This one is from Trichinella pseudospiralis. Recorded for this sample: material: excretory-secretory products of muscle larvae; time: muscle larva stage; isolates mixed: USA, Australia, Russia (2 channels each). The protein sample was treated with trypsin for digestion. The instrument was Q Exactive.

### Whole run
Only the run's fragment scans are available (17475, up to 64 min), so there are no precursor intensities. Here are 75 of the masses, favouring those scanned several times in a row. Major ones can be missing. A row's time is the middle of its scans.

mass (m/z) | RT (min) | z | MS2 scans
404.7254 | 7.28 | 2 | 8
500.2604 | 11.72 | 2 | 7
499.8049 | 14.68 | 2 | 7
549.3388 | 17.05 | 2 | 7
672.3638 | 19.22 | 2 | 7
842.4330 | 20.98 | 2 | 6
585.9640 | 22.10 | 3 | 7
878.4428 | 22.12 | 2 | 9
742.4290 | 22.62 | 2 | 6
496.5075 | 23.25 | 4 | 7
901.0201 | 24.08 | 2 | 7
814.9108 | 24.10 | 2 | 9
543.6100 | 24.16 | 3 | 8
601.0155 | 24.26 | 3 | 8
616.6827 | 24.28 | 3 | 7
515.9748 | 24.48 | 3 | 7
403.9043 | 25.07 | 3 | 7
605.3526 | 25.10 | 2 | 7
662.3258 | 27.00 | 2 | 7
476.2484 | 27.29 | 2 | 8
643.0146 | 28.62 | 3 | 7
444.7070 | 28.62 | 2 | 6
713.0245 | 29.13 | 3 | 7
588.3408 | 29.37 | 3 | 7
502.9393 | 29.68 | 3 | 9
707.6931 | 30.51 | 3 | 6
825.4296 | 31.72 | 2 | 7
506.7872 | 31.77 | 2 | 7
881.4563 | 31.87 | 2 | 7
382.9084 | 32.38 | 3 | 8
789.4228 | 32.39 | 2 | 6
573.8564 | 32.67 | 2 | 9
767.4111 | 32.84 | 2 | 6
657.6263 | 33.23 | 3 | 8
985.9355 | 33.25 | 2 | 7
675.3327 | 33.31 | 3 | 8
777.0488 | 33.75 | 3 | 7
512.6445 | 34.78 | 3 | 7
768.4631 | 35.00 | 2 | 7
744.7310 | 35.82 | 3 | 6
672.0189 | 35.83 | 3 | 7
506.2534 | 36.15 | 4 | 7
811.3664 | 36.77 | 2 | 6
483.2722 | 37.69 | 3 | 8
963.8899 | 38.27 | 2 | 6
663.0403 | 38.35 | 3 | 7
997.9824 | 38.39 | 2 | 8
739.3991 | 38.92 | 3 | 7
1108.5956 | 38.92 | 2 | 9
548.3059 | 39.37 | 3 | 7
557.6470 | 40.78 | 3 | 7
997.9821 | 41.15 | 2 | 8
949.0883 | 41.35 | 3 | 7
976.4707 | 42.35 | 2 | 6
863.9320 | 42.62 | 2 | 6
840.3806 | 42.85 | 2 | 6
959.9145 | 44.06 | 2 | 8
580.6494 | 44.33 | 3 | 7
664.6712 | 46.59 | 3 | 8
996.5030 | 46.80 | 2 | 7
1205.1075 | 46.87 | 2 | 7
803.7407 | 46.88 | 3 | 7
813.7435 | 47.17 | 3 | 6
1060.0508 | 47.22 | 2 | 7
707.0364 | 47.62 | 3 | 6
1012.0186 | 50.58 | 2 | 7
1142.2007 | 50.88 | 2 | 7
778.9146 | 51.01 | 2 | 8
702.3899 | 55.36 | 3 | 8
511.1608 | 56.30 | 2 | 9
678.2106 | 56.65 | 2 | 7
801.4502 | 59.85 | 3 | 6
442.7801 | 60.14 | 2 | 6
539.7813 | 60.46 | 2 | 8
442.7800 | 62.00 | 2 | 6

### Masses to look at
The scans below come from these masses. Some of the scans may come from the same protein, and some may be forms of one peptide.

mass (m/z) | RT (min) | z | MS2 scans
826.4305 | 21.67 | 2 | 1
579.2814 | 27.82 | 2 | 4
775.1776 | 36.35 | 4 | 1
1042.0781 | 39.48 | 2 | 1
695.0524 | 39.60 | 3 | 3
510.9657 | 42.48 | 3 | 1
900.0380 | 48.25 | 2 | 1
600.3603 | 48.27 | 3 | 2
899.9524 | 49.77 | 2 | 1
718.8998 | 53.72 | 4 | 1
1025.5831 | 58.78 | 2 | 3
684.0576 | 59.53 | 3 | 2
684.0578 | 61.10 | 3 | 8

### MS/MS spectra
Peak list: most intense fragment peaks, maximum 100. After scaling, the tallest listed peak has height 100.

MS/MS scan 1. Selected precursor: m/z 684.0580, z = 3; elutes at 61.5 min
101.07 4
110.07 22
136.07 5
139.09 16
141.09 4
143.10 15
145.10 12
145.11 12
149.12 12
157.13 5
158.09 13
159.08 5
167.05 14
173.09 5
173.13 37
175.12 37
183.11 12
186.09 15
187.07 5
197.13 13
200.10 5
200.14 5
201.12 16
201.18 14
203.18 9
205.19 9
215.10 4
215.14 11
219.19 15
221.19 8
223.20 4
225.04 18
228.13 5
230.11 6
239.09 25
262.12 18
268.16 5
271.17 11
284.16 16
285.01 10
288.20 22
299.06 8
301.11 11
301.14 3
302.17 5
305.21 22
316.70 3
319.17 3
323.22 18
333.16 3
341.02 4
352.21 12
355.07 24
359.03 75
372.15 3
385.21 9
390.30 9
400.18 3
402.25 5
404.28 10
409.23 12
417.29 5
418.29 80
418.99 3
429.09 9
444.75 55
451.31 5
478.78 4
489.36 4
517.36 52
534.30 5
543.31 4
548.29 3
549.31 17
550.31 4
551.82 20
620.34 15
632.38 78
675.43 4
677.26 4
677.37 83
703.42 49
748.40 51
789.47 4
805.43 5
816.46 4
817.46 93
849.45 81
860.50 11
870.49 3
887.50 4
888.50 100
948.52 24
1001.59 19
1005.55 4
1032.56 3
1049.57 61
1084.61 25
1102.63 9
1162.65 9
Candidate sequences:
#1 [iTRAQ8plex]-VLNRDYPATAPM[Oxidation]ILR - 60%
Protein: Breast cancer type 2 susceptibility-like protein (Brca2, A0A0V0YIS1), if the peptide is right
Ions assigned: 136.07 -> immonium Y, 158.09 -> y1-NH3, 175.12 -> y1, 271.17 -> y2-NH3, 288.20 -> y2, 404.28 -> b1, 409.23 -> y7++, 444.75 -> y8++, 489.36 -> a2, 517.36 -> b2, 817.46 -> y7, 870.49 -> y8-H2O, 888.50 -> y8, 1084.61 -> y10-CH4SO, 1162.65 -> b7

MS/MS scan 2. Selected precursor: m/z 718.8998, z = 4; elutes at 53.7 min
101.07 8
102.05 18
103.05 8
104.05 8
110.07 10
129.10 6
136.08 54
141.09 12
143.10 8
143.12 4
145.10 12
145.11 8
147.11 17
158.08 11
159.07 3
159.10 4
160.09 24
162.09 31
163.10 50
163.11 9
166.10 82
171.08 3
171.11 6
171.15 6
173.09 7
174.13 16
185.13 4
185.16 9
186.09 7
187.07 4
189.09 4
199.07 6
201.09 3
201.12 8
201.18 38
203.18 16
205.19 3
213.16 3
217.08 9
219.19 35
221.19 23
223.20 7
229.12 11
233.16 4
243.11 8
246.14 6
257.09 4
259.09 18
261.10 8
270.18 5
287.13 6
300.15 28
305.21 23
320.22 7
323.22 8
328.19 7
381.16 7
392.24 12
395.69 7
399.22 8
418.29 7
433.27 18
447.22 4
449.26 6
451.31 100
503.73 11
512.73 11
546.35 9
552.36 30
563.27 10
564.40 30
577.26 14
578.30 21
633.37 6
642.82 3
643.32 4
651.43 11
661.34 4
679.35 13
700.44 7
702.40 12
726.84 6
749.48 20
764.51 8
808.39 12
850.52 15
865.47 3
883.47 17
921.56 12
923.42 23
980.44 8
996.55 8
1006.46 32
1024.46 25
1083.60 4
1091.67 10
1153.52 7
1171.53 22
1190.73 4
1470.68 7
Candidate sequences:
#1 [iTRAQ8plex]-SGETEDTFIADLVVGLATGQIK[iTRAQ8plex] - 99%
Protein: Enolase (enol-1, A0A0V1F7F2)
Ions assigned: 101.07 -> immonium Q, 102.05 -> immonium E, 270.18 -> int. VGL, 287.13 -> int. TGQ, 300.15 -> int. IAD, 305.21 -> whole tag, 328.19 -> int. DLV, 392.24 -> b1, 399.22 -> int. ADLV, 447.22 -> int. FIAD, 449.26 -> b2, 451.31 -> y1, 564.40 -> y2, 578.30 -> b3, 661.34 -> b4-H2O, 679.35 -> b4, 749.48 -> y4, 808.39 -> b5, 850.52 -> y5, 921.56 -> y6, 923.42 -> b6, 1006.46 -> b7-H2O, 1024.46 -> b7, 1091.67 -> y8, 1153.52 -> b8-H2O, 1171.53 -> b8, 1190.73 -> y9, 1470.68 -> b11
Apparently also in the isolation window: [iTRAQ8plex]-QLSSYISESAEGDMFYLVTK[iTRAQ8plex], charge 4, m/z 719.88; its peaks: 552.36 -> y2, 651.43 -> y3, 764.51 -> y4, 883.47 -> b5, 1083.60 -> b7

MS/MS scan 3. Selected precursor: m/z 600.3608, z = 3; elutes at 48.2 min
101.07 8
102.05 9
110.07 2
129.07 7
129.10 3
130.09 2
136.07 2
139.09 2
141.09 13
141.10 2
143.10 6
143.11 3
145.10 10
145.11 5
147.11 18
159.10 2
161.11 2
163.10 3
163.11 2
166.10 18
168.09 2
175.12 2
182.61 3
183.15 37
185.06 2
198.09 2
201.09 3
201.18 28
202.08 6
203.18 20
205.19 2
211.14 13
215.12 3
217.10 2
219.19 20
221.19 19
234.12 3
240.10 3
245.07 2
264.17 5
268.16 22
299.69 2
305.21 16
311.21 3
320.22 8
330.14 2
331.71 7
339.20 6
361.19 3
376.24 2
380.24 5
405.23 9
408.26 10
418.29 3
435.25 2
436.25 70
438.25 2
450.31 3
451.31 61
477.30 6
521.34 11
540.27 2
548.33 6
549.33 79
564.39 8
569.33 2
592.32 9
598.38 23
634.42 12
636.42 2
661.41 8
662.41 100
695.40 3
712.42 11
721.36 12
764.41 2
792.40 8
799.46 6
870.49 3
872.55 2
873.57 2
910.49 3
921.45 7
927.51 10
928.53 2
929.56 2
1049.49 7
Candidate sequences:
#1 [iTRAQ8plex]-MLLPIGASNFK[iTRAQ8plex] - 99%
Protein: Enolase (enol-1, A0A0V1F7F2)
Ions assigned: 101.07 -> int. GA-CO, 129.07 -> int. GA, 183.15 -> int. LP-CO, 202.08 -> int. SN, 211.14 -> int. LP, 268.16 -> int. PIG, 299.69 -> y2++, 305.21 -> whole tag, 330.14 -> int. GASN, 339.20 -> int. PIGA, 408.26 -> a1, 436.25 -> b1, 451.31 -> y1, 521.34 -> a2, 540.27 -> int. PIGASN, 549.33 -> b2, 569.33 -> y8++, 598.38 -> y2, 634.42 -> a3, 662.41 -> b3, 695.40 -> y3-NH3, 712.42 -> y3, 799.46 -> y4, 870.49 -> y5, 872.55 -> b5, 927.51 -> y6, 929.56 -> b6

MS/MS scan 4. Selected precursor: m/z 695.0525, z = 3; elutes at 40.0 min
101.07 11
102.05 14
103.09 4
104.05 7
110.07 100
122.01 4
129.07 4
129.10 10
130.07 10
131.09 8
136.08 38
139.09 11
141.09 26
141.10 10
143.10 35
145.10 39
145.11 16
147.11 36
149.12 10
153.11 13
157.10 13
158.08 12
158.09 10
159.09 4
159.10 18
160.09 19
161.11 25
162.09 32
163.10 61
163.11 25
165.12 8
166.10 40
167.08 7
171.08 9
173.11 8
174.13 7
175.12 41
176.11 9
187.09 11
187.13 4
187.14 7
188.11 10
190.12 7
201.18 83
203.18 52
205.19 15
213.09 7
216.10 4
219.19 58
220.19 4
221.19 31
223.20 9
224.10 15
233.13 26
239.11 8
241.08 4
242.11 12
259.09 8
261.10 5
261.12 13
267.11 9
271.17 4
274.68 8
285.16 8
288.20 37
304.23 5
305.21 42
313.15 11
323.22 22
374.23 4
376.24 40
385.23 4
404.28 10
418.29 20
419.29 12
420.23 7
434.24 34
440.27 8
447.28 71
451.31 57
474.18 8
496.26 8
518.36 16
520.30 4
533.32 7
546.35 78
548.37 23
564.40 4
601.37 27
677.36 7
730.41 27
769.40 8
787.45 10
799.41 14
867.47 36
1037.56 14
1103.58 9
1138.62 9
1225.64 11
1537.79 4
Candidate sequences:
#1 [iTRAQ8plex]-AAVPSGASTGIHEALELR - 99%
Protein: Enolase (enol-1, A0A0V1F7F2)
Ions assigned: 102.05 -> immonium E, 110.07 -> immonium H, 158.09 -> y1-NH3, 175.12 -> y1, 216.10 -> int. SGA, 224.10 -> int. PSG-H2O, 242.11 -> int. PSG, 271.17 -> y2-NH3, 288.20 -> y2, 313.15 -> int. PSGA, 376.24 -> b1, 419.29 -> a2, 434.24 -> y7++, 447.28 -> b2, 518.36 -> a3, 546.35 -> b3, 601.37 -> y5, 677.36 -> y13++, 730.41 -> y6, 769.40 -> y15++, 787.45 -> b6, 867.47 -> y7, 1037.56 -> y9, 1103.58 -> b10, 1138.62 -> y10, 1225.64 -> y11, 1537.79 -> y15

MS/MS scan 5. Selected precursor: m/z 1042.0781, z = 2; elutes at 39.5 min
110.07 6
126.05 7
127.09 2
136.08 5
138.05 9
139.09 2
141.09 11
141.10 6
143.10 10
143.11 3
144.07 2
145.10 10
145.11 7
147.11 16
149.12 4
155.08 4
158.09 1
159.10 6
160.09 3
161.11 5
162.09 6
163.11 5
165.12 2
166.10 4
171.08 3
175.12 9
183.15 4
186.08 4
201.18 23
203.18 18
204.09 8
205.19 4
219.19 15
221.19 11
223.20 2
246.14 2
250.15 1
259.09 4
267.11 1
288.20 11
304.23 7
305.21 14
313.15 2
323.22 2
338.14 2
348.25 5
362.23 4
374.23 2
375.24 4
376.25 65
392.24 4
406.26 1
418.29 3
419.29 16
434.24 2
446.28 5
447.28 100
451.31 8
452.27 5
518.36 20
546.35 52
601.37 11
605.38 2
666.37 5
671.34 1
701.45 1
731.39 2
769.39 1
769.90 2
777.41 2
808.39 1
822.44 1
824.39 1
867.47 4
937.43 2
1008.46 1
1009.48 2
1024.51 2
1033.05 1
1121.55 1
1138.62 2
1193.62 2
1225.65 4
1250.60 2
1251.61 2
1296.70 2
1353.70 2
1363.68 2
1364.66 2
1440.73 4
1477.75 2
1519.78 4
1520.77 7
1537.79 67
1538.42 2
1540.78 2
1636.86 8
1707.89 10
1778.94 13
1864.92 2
Same neutral mass as scan 4, in a different charge state. Recurring here: that scan's y1, y2, y5, y7, y10, y11, y15 and y15++.
Candidate sequences:
#1 [iTRAQ8plex]-AAVPSGASTGIHEALELR - 99%
Protein: Enolase (enol-1, A0A0V1F7F2)
Ions assigned: 110.07 -> immonium H, 158.09 -> y1-NH3, 175.12 -> y1, 267.11 -> int. HE, 288.20 -> y2, 313.15 -> int. PSGA, 338.14 -> int. HEA, 348.25 -> a1, 376.25 -> b1, 419.29 -> a2, 447.28 -> b2, 518.36 -> a3, 546.35 -> b3, 601.37 -> y5, 769.39 -> y15++, 777.41 -> b14++, 867.47 -> y7, 1033.05 -> p-H2O++, 1138.62 -> y10, 1225.65 -> y11, 1296.70 -> y12, 1353.70 -> y13, 1440.73 -> y14, 1519.78 -> y15-H2O, 1520.77 -> y15-NH3, 1537.79 -> y15, 1636.86 -> y16, 1707.89 -> y17

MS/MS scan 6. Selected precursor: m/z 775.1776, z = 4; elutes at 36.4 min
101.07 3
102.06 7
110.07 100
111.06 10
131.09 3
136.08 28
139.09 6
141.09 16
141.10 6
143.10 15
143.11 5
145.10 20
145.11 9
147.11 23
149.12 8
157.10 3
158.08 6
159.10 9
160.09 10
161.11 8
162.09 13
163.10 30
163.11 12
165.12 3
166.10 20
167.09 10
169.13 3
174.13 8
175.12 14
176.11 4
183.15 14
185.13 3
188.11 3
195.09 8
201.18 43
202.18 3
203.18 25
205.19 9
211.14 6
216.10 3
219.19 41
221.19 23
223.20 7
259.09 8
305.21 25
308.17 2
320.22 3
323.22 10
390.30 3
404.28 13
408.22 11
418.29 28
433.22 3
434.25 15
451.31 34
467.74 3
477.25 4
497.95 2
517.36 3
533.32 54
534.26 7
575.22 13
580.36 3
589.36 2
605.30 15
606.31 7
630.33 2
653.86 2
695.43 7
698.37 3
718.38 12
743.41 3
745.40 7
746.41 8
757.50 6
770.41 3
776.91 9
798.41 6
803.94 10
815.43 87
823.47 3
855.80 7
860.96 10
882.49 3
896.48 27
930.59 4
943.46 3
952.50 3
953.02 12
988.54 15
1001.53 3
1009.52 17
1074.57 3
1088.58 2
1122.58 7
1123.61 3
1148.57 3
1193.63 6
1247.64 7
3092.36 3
Candidate sequences:
#1 [iTRAQ8plex]-LDPDK[iTRAQ8plex]TNVN[Deamidated]GGAIALGHPLATSGNR - 85%
#2 [iTRAQ8plex]-LDPDK[iTRAQ8plex]TN[Deamidated]VNGGAIALGHPLATSGNR - 10%
Localization is not certain.
Protein: 3-ketoacyl-CoA thiolase, mitochondrial (ACAA2, A0A0V1JAF0)
Ions assigned under the best match: 110.07 -> immonium H, 167.09 -> int. GH-CO, 175.12 -> y1, 183.15 -> int. PL-CO, 185.13 -> int. AI, 195.09 -> int. GH, 211.14 -> int. PL, 216.10 -> int. TN, 305.21 -> whole tag, 308.17 -> int. LGH, 390.30 -> a1, 408.22 -> y8++, 418.29 -> b1, 433.22 -> y4, 467.74 -> y9-H2O++, 533.32 -> b2, 534.26 -> y5, 580.36 -> b5-H2O++, 589.36 -> b5++, 605.30 -> y6, 653.86 -> y13++, 718.38 -> y7, 745.40 -> b4, 746.41 -> y16++, 798.41 -> y8-NH3, 803.94 -> b9++, 815.43 -> y8, 855.80 -> y23+++, 860.96 -> b11++, 896.48 -> b12++, 952.50 -> y9, 953.02 -> b13++, 988.54 -> b14++, 1009.52 -> y10, 1122.58 -> y11, 1193.63 -> y12

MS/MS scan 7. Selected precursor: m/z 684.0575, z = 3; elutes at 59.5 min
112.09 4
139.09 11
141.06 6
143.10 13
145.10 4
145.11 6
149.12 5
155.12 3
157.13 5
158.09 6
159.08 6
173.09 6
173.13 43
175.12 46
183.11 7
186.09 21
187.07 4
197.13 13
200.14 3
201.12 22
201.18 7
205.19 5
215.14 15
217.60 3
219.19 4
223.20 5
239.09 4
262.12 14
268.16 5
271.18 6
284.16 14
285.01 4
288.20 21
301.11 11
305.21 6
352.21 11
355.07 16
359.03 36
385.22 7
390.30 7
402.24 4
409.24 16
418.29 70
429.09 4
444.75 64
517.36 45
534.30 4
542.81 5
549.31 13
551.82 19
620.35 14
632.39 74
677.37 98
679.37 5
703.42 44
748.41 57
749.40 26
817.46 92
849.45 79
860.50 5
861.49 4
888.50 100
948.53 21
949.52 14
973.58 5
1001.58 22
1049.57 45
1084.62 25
Candidate sequences:
#1 [iTRAQ8plex]-VLNRDYPATAPM[Oxidation]ILR - 25%
Protein: Breast cancer type 2 susceptibility-like protein (Brca2, A0A0V0YIS1), if the peptide is right
Ions assigned: 112.09 -> immonium R-NH3, 158.09 -> y1-NH3, 175.12 -> y1, 271.18 -> y2-NH3, 288.20 -> y2, 409.24 -> y7++, 444.75 -> y8++, 517.36 -> b2, 817.46 -> y7, 888.50 -> y8, 1084.62 -> y10-CH4SO

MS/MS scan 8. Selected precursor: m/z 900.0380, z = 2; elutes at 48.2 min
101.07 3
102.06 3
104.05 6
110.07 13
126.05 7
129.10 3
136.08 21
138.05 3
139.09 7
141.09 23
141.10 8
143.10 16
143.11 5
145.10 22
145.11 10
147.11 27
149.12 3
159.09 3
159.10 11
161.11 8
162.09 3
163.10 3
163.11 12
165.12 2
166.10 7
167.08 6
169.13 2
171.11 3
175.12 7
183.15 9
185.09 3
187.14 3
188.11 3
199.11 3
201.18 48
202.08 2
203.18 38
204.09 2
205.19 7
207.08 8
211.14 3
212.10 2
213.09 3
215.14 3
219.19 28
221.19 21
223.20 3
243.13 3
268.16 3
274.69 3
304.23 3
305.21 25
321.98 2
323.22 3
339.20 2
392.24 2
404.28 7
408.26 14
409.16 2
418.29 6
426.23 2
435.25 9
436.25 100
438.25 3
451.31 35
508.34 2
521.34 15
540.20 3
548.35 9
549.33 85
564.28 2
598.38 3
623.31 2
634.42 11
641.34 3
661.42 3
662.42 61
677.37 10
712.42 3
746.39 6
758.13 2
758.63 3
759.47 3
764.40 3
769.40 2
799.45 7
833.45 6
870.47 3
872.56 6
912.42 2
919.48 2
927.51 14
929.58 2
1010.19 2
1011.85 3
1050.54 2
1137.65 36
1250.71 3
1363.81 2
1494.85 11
The same neutral mass as scan 3, in a different charge state and at about the same time. The peaks in common include scan 3's b3, b5, b6, y1, y2, y3, y4 and y6.
Candidate sequences:
#1 [iTRAQ8plex]-MLLPIGASNFK[iTRAQ8plex] - 99%
Protein: Enolase (enol-1, A0A0V1F7F2)
Ions assigned: 104.05 -> immonium M, 171.11 -> int. IG, 183.15 -> int. LP-CO, 202.08 -> int. SN, 211.14 -> int. LP, 268.16 -> int. PIG, 305.21 -> whole tag, 339.20 -> int. PIGA, 408.26 -> a1, 426.23 -> int. PIGAS, 436.25 -> b1, 451.31 -> y1, 521.34 -> a2, 549.33 -> b2, 598.38 -> y2, 634.42 -> a3, 662.42 -> b3, 712.42 -> y3, 759.47 -> b4, 799.45 -> y4, 872.56 -> b5, 927.51 -> y6, 929.58 -> b6, 1137.65 -> y8, 1363.81 -> y10

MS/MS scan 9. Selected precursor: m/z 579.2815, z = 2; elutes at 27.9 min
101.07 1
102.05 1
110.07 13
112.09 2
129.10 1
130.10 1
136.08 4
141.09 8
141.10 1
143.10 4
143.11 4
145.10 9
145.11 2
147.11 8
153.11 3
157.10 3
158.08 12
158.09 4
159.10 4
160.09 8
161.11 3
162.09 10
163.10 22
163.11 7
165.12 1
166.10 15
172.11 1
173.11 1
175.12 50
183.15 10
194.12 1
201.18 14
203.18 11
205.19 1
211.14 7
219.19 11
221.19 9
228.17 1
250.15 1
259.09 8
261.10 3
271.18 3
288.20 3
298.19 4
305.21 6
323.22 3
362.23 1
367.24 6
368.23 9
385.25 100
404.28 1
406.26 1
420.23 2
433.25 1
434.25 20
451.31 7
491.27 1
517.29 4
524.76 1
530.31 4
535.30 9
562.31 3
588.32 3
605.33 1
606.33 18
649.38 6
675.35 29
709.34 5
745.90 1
Candidate sequences: no peptide assigned

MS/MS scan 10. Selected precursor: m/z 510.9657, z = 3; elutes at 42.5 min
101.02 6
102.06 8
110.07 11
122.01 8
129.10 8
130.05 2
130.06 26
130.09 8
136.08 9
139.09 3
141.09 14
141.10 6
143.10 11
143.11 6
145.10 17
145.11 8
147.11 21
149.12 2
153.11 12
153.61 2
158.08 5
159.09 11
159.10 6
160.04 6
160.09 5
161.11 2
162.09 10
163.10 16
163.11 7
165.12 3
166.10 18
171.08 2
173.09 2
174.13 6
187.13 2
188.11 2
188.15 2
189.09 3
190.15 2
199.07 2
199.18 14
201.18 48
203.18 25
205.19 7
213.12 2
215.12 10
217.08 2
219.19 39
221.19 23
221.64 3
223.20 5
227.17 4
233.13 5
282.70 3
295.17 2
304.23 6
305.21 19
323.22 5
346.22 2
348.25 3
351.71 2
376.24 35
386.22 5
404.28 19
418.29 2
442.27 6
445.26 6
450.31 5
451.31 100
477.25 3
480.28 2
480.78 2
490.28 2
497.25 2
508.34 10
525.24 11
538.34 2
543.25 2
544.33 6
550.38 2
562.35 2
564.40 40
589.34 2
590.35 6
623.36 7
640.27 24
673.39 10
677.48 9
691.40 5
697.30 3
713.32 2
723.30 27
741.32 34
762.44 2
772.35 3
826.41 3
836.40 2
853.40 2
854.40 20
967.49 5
Candidate sequences:
#1 [iTRAQ8plex]-AC[Methylthio]N[Deamidated]TLLLK[iTRAQ8plex] - 99%
Protein: Enolase (enol-1, A0A0V1F7F2)
Ions assigned: 282.70 -> y2++, 305.21 -> whole tag, 348.25 -> a1, 376.24 -> b1, 451.31 -> y1, 497.25 -> a2, 525.24 -> b2, 564.40 -> y2, 640.27 -> b3, 677.48 -> y3, 713.32 -> a4, 723.30 -> b4-H2O, 741.32 -> b4, 836.40 -> b5-H2O, 854.40 -> b5, 967.49 -> b6

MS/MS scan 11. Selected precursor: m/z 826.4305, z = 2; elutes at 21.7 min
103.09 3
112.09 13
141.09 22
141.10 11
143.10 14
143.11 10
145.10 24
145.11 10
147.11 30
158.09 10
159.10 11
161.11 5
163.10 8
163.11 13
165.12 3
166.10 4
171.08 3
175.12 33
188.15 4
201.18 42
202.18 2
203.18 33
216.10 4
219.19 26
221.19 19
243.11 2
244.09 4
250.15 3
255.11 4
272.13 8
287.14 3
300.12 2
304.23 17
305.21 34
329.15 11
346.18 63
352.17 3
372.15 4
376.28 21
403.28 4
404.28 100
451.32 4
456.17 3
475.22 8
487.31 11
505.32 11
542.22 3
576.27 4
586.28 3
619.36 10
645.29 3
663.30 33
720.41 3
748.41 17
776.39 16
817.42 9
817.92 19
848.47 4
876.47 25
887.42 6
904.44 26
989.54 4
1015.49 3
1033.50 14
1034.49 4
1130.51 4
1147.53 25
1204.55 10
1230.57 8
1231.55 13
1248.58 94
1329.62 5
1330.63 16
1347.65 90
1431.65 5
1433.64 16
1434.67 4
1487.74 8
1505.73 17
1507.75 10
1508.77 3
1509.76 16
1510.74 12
Candidate sequences:
#1 [iTRAQ8plex]-VTNEQISTEGNR - 99%
Protein: Calponin-like protein (C4PEE3)
Ions assigned: 112.09 -> immonium R-NH3, 158.09 -> y1-NH3, 175.12 -> y1, 216.10 -> int. TN, 244.09 -> int. NE, 272.13 -> y2-NH3, 305.21 -> whole tag, 329.15 -> y3-NH3, 346.18 -> y3, 372.15 -> int. NEQ, 376.28 -> a1, 404.28 -> b1, 475.22 -> y4, 487.31 -> b2-H2O, 505.32 -> b2, 576.27 -> y5, 619.36 -> b3, 645.29 -> y6-H2O, 663.30 -> y6, 748.41 -> b4, 776.39 -> y7, 817.42 -> p-H2O++, 817.92 -> p-NH3++, 848.47 -> a5, 876.47 -> b5, 887.42 -> y8-NH3, 904.44 -> y8, 989.54 -> b6, 1015.49 -> y9-H2O, 1033.50 -> y9, 1130.51 -> y10-NH3, 1147.53 -> y10, 1230.57 -> y11-H2O, 1231.55 -> y11-NH3, 1248.58 -> y11

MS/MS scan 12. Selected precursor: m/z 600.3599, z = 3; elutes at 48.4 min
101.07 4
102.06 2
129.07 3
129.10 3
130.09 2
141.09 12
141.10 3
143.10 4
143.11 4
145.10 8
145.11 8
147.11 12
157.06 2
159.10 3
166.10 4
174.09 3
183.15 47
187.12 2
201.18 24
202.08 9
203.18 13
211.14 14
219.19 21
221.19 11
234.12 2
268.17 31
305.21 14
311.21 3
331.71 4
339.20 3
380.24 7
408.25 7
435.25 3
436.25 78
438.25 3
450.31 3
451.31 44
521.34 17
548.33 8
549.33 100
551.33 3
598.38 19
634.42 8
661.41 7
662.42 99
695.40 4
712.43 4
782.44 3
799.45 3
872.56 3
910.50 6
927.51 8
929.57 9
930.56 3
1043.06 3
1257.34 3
The same precursor as scan 3 and at about the same time. Recurring here: scan 3's b2, b3, b6, y1, y2, y3, y4 and y6.
Candidate sequences:
#1 [iTRAQ8plex]-MLLPIGASNFK[iTRAQ8plex] - 99%
Protein: Enolase (enol-1, A0A0V1F7F2)
Ions assigned: 101.07 -> int. GA-CO, 129.07 -> int. GA, 174.09 -> int. SN-CO, 183.15 -> int. LP-CO, 202.08 -> int. SN, 211.14 -> int. LP, 268.17 -> int. PIG, 305.21 -> whole tag, 408.25 -> a1, 436.25 -> b1, 451.31 -> y1, 521.34 -> a2, 549.33 -> b2, 598.38 -> y2, 634.42 -> a3, 662.42 -> b3, 695.40 -> y3-NH3, 712.43 -> y3, 799.45 -> y4, 927.51 -> y6, 929.57 -> b6

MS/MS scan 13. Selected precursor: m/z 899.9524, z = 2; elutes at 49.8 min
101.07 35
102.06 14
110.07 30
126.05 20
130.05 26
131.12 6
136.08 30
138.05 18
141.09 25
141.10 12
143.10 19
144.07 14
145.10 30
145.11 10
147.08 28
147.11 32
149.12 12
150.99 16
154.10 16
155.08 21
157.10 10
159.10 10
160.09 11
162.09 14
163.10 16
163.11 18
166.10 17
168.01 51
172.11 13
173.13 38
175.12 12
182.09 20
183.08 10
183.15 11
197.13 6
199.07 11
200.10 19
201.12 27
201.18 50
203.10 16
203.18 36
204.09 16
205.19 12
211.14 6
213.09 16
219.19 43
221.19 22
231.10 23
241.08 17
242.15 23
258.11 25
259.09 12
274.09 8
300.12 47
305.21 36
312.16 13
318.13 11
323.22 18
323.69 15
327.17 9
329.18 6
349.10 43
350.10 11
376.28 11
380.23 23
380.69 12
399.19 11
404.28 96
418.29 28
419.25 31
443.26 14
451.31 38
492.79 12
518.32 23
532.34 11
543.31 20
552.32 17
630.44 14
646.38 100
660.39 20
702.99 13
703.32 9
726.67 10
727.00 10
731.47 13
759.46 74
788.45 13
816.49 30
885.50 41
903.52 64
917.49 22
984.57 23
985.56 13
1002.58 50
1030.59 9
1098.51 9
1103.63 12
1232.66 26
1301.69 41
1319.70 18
Candidate sequences:
#1 [iTRAQ8plex]-VNQIGSVTESIQAC[Methylthio] - 99%
Protein: Enolase (enol-1, A0A0V1F7F2)
Ions assigned: 101.07 -> immonium Q, 102.06 -> immonium E, 168.01 -> y1, 300.12 -> int. TES-H2O, 318.13 -> int. TES, 329.18 -> int. SIQ, 349.10 -> y3-H2O, 376.28 -> a1, 404.28 -> b1, 518.32 -> b2, 646.38 -> b3, 731.47 -> a4, 759.46 -> b4, 816.49 -> b5, 885.50 -> b6-H2O, 903.52 -> b6, 984.57 -> b7-H2O, 985.56 -> b7-NH3, 1002.58 -> b7, 1103.63 -> b8, 1232.66 -> b9, 1301.69 -> b10-H2O, 1319.70 -> b10

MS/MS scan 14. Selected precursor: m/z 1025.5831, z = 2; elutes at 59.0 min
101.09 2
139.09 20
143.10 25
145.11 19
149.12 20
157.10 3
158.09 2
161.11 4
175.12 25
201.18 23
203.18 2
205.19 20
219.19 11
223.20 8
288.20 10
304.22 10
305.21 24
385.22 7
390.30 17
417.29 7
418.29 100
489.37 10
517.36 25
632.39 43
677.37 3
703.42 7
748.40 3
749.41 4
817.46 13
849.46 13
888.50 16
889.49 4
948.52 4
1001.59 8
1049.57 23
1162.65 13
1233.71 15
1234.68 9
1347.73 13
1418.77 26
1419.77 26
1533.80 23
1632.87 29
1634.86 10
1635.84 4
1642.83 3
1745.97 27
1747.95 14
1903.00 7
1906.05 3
Candidate sequences:
#1 [iTRAQ8plex]-VLNRDYPATAPM[Oxidation]ILR - 45%
#2 [iTRAQ8plex]-AMAYK[iTRAQ8plex]ITNAM[Oxidation]RR - 5%
More than one peptide fits the precursor and some of the fragments.
Protein: Breast cancer type 2 susceptibility-like protein (Brca2, A0A0V0YIS1), if the peptide is right
Ions assigned under the best match: 158.09 -> y1-NH3, 175.12 -> y1, 288.20 -> y2, 489.37 -> a2, 517.36 -> b2, 817.46 -> y7, 888.50 -> y8, 1162.65 -> b7, 1233.71 -> b8, 1419.77 -> y12, 1533.80 -> y13

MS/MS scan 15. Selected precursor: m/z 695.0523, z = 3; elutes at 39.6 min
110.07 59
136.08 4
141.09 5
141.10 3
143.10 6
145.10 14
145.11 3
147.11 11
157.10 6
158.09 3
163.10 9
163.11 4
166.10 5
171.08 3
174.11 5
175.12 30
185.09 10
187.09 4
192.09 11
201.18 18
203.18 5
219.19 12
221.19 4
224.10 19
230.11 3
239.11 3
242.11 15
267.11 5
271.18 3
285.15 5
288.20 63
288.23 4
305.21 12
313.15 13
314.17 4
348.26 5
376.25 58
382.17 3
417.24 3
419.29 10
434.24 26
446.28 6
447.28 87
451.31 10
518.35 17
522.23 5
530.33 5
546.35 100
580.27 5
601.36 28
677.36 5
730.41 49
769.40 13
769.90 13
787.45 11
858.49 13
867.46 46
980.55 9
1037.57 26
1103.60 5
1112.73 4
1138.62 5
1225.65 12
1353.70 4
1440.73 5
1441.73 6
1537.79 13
Same precursor as scan 4 and at about the same time. The peaks in common include scan 4's y6, y7, y7++, y9, y10, y11, y15 and y15++.
Candidate sequences:
#1 [iTRAQ8plex]-AAVPSGASTGIHEALELR - 99%
Protein: Enolase (enol-1, A0A0V1F7F2)
Ions assigned: 110.07 -> immonium H, 157.10 -> int. PS-CO, 158.09 -> y1-NH3, 175.12 -> y1, 185.09 -> int. PS, 224.10 -> int. PSG-H2O, 239.11 -> int. HE-CO, 242.11 -> int. PSG, 267.11 -> int. HE, 271.18 -> y2-NH3, 288.20 -> y2, 305.21 -> whole tag, 313.15 -> int. PSGA, 314.17 -> int. EAL, 348.26 -> a1, 376.25 -> b1, 417.24 -> y3, 419.29 -> a2, 434.24 -> y7++, 447.28 -> b2, 518.35 -> a3, 530.33 -> y4, 546.35 -> b3, 601.36 -> y5, 677.36 -> b12++, 730.41 -> y6, 769.40 -> y15++, 769.90 -> y15++ isotope, 787.45 -> b6, 858.49 -> b7, 867.46 -> y7, 980.55 -> y8, 1037.57 -> y9, 1103.60 -> b10, 1138.62 -> y10, 1225.65 -> y11, 1353.70 -> y13, 1440.73 -> y14, 1441.73 -> y14 isotope, 1537.79 -> y15

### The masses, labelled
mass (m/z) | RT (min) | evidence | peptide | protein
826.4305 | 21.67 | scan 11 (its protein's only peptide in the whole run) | [iTRAQ8plex]-VTNEQISTEGNR | Calponin-like protein (C4PEE3) (rests on one peptide)
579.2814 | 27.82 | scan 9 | unknown | -
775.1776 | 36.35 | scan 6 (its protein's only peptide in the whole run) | [iTRAQ8plex]-LDPDK[iTRAQ8plex]TNVN[Deamidated]GGAIALGHPLATSGNR (site uncertain) | ACAA2 (rests on one peptide)
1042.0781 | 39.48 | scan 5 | [iTRAQ8plex]-AAVPSGASTGIHEALELR | enol-1
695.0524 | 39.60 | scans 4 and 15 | [iTRAQ8plex]-AAVPSGASTGIHEALELR | enol-1
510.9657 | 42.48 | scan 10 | [iTRAQ8plex]-AC[Methylthio]N[Deamidated]TLLLK[iTRAQ8plex] | enol-1
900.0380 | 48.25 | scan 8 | [iTRAQ8plex]-MLLPIGASNFK[iTRAQ8plex] | enol-1
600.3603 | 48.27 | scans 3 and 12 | [iTRAQ8plex]-MLLPIGASNFK[iTRAQ8plex] | enol-1
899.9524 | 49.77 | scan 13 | [iTRAQ8plex]-VNQIGSVTESIQAC[Methylthio] | enol-1
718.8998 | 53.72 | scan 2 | [iTRAQ8plex]-SGETEDTFIADLVVGLATGQIK[iTRAQ8plex] | enol-1
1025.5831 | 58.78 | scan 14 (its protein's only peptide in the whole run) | [iTRAQ8plex]-VLNRDYPATAPM[Oxidation]ILR (only a guess) | Brca2, if the peptide is right (rests on one peptide)
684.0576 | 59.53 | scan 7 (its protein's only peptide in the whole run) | [iTRAQ8plex]-VLNRDYPATAPM[Oxidation]ILR (only a guess) | Brca2, if the peptide is right (rests on one peptide)
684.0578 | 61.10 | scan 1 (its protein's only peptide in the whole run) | [iTRAQ8plex]-VLNRDYPATAPM[Oxidation]ILR (uncertain) | Brca2, if the peptide is right (rests on one peptide)

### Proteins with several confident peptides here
- Scans 2, 3, 4, 5, 8, 10, 12, 13 and 15: 5 peptides of Enolase (enol-1, A0A0V1F7F2). These scans cover residues 55-72, 191-201, 361-382 and 398-419 of its 459 residues.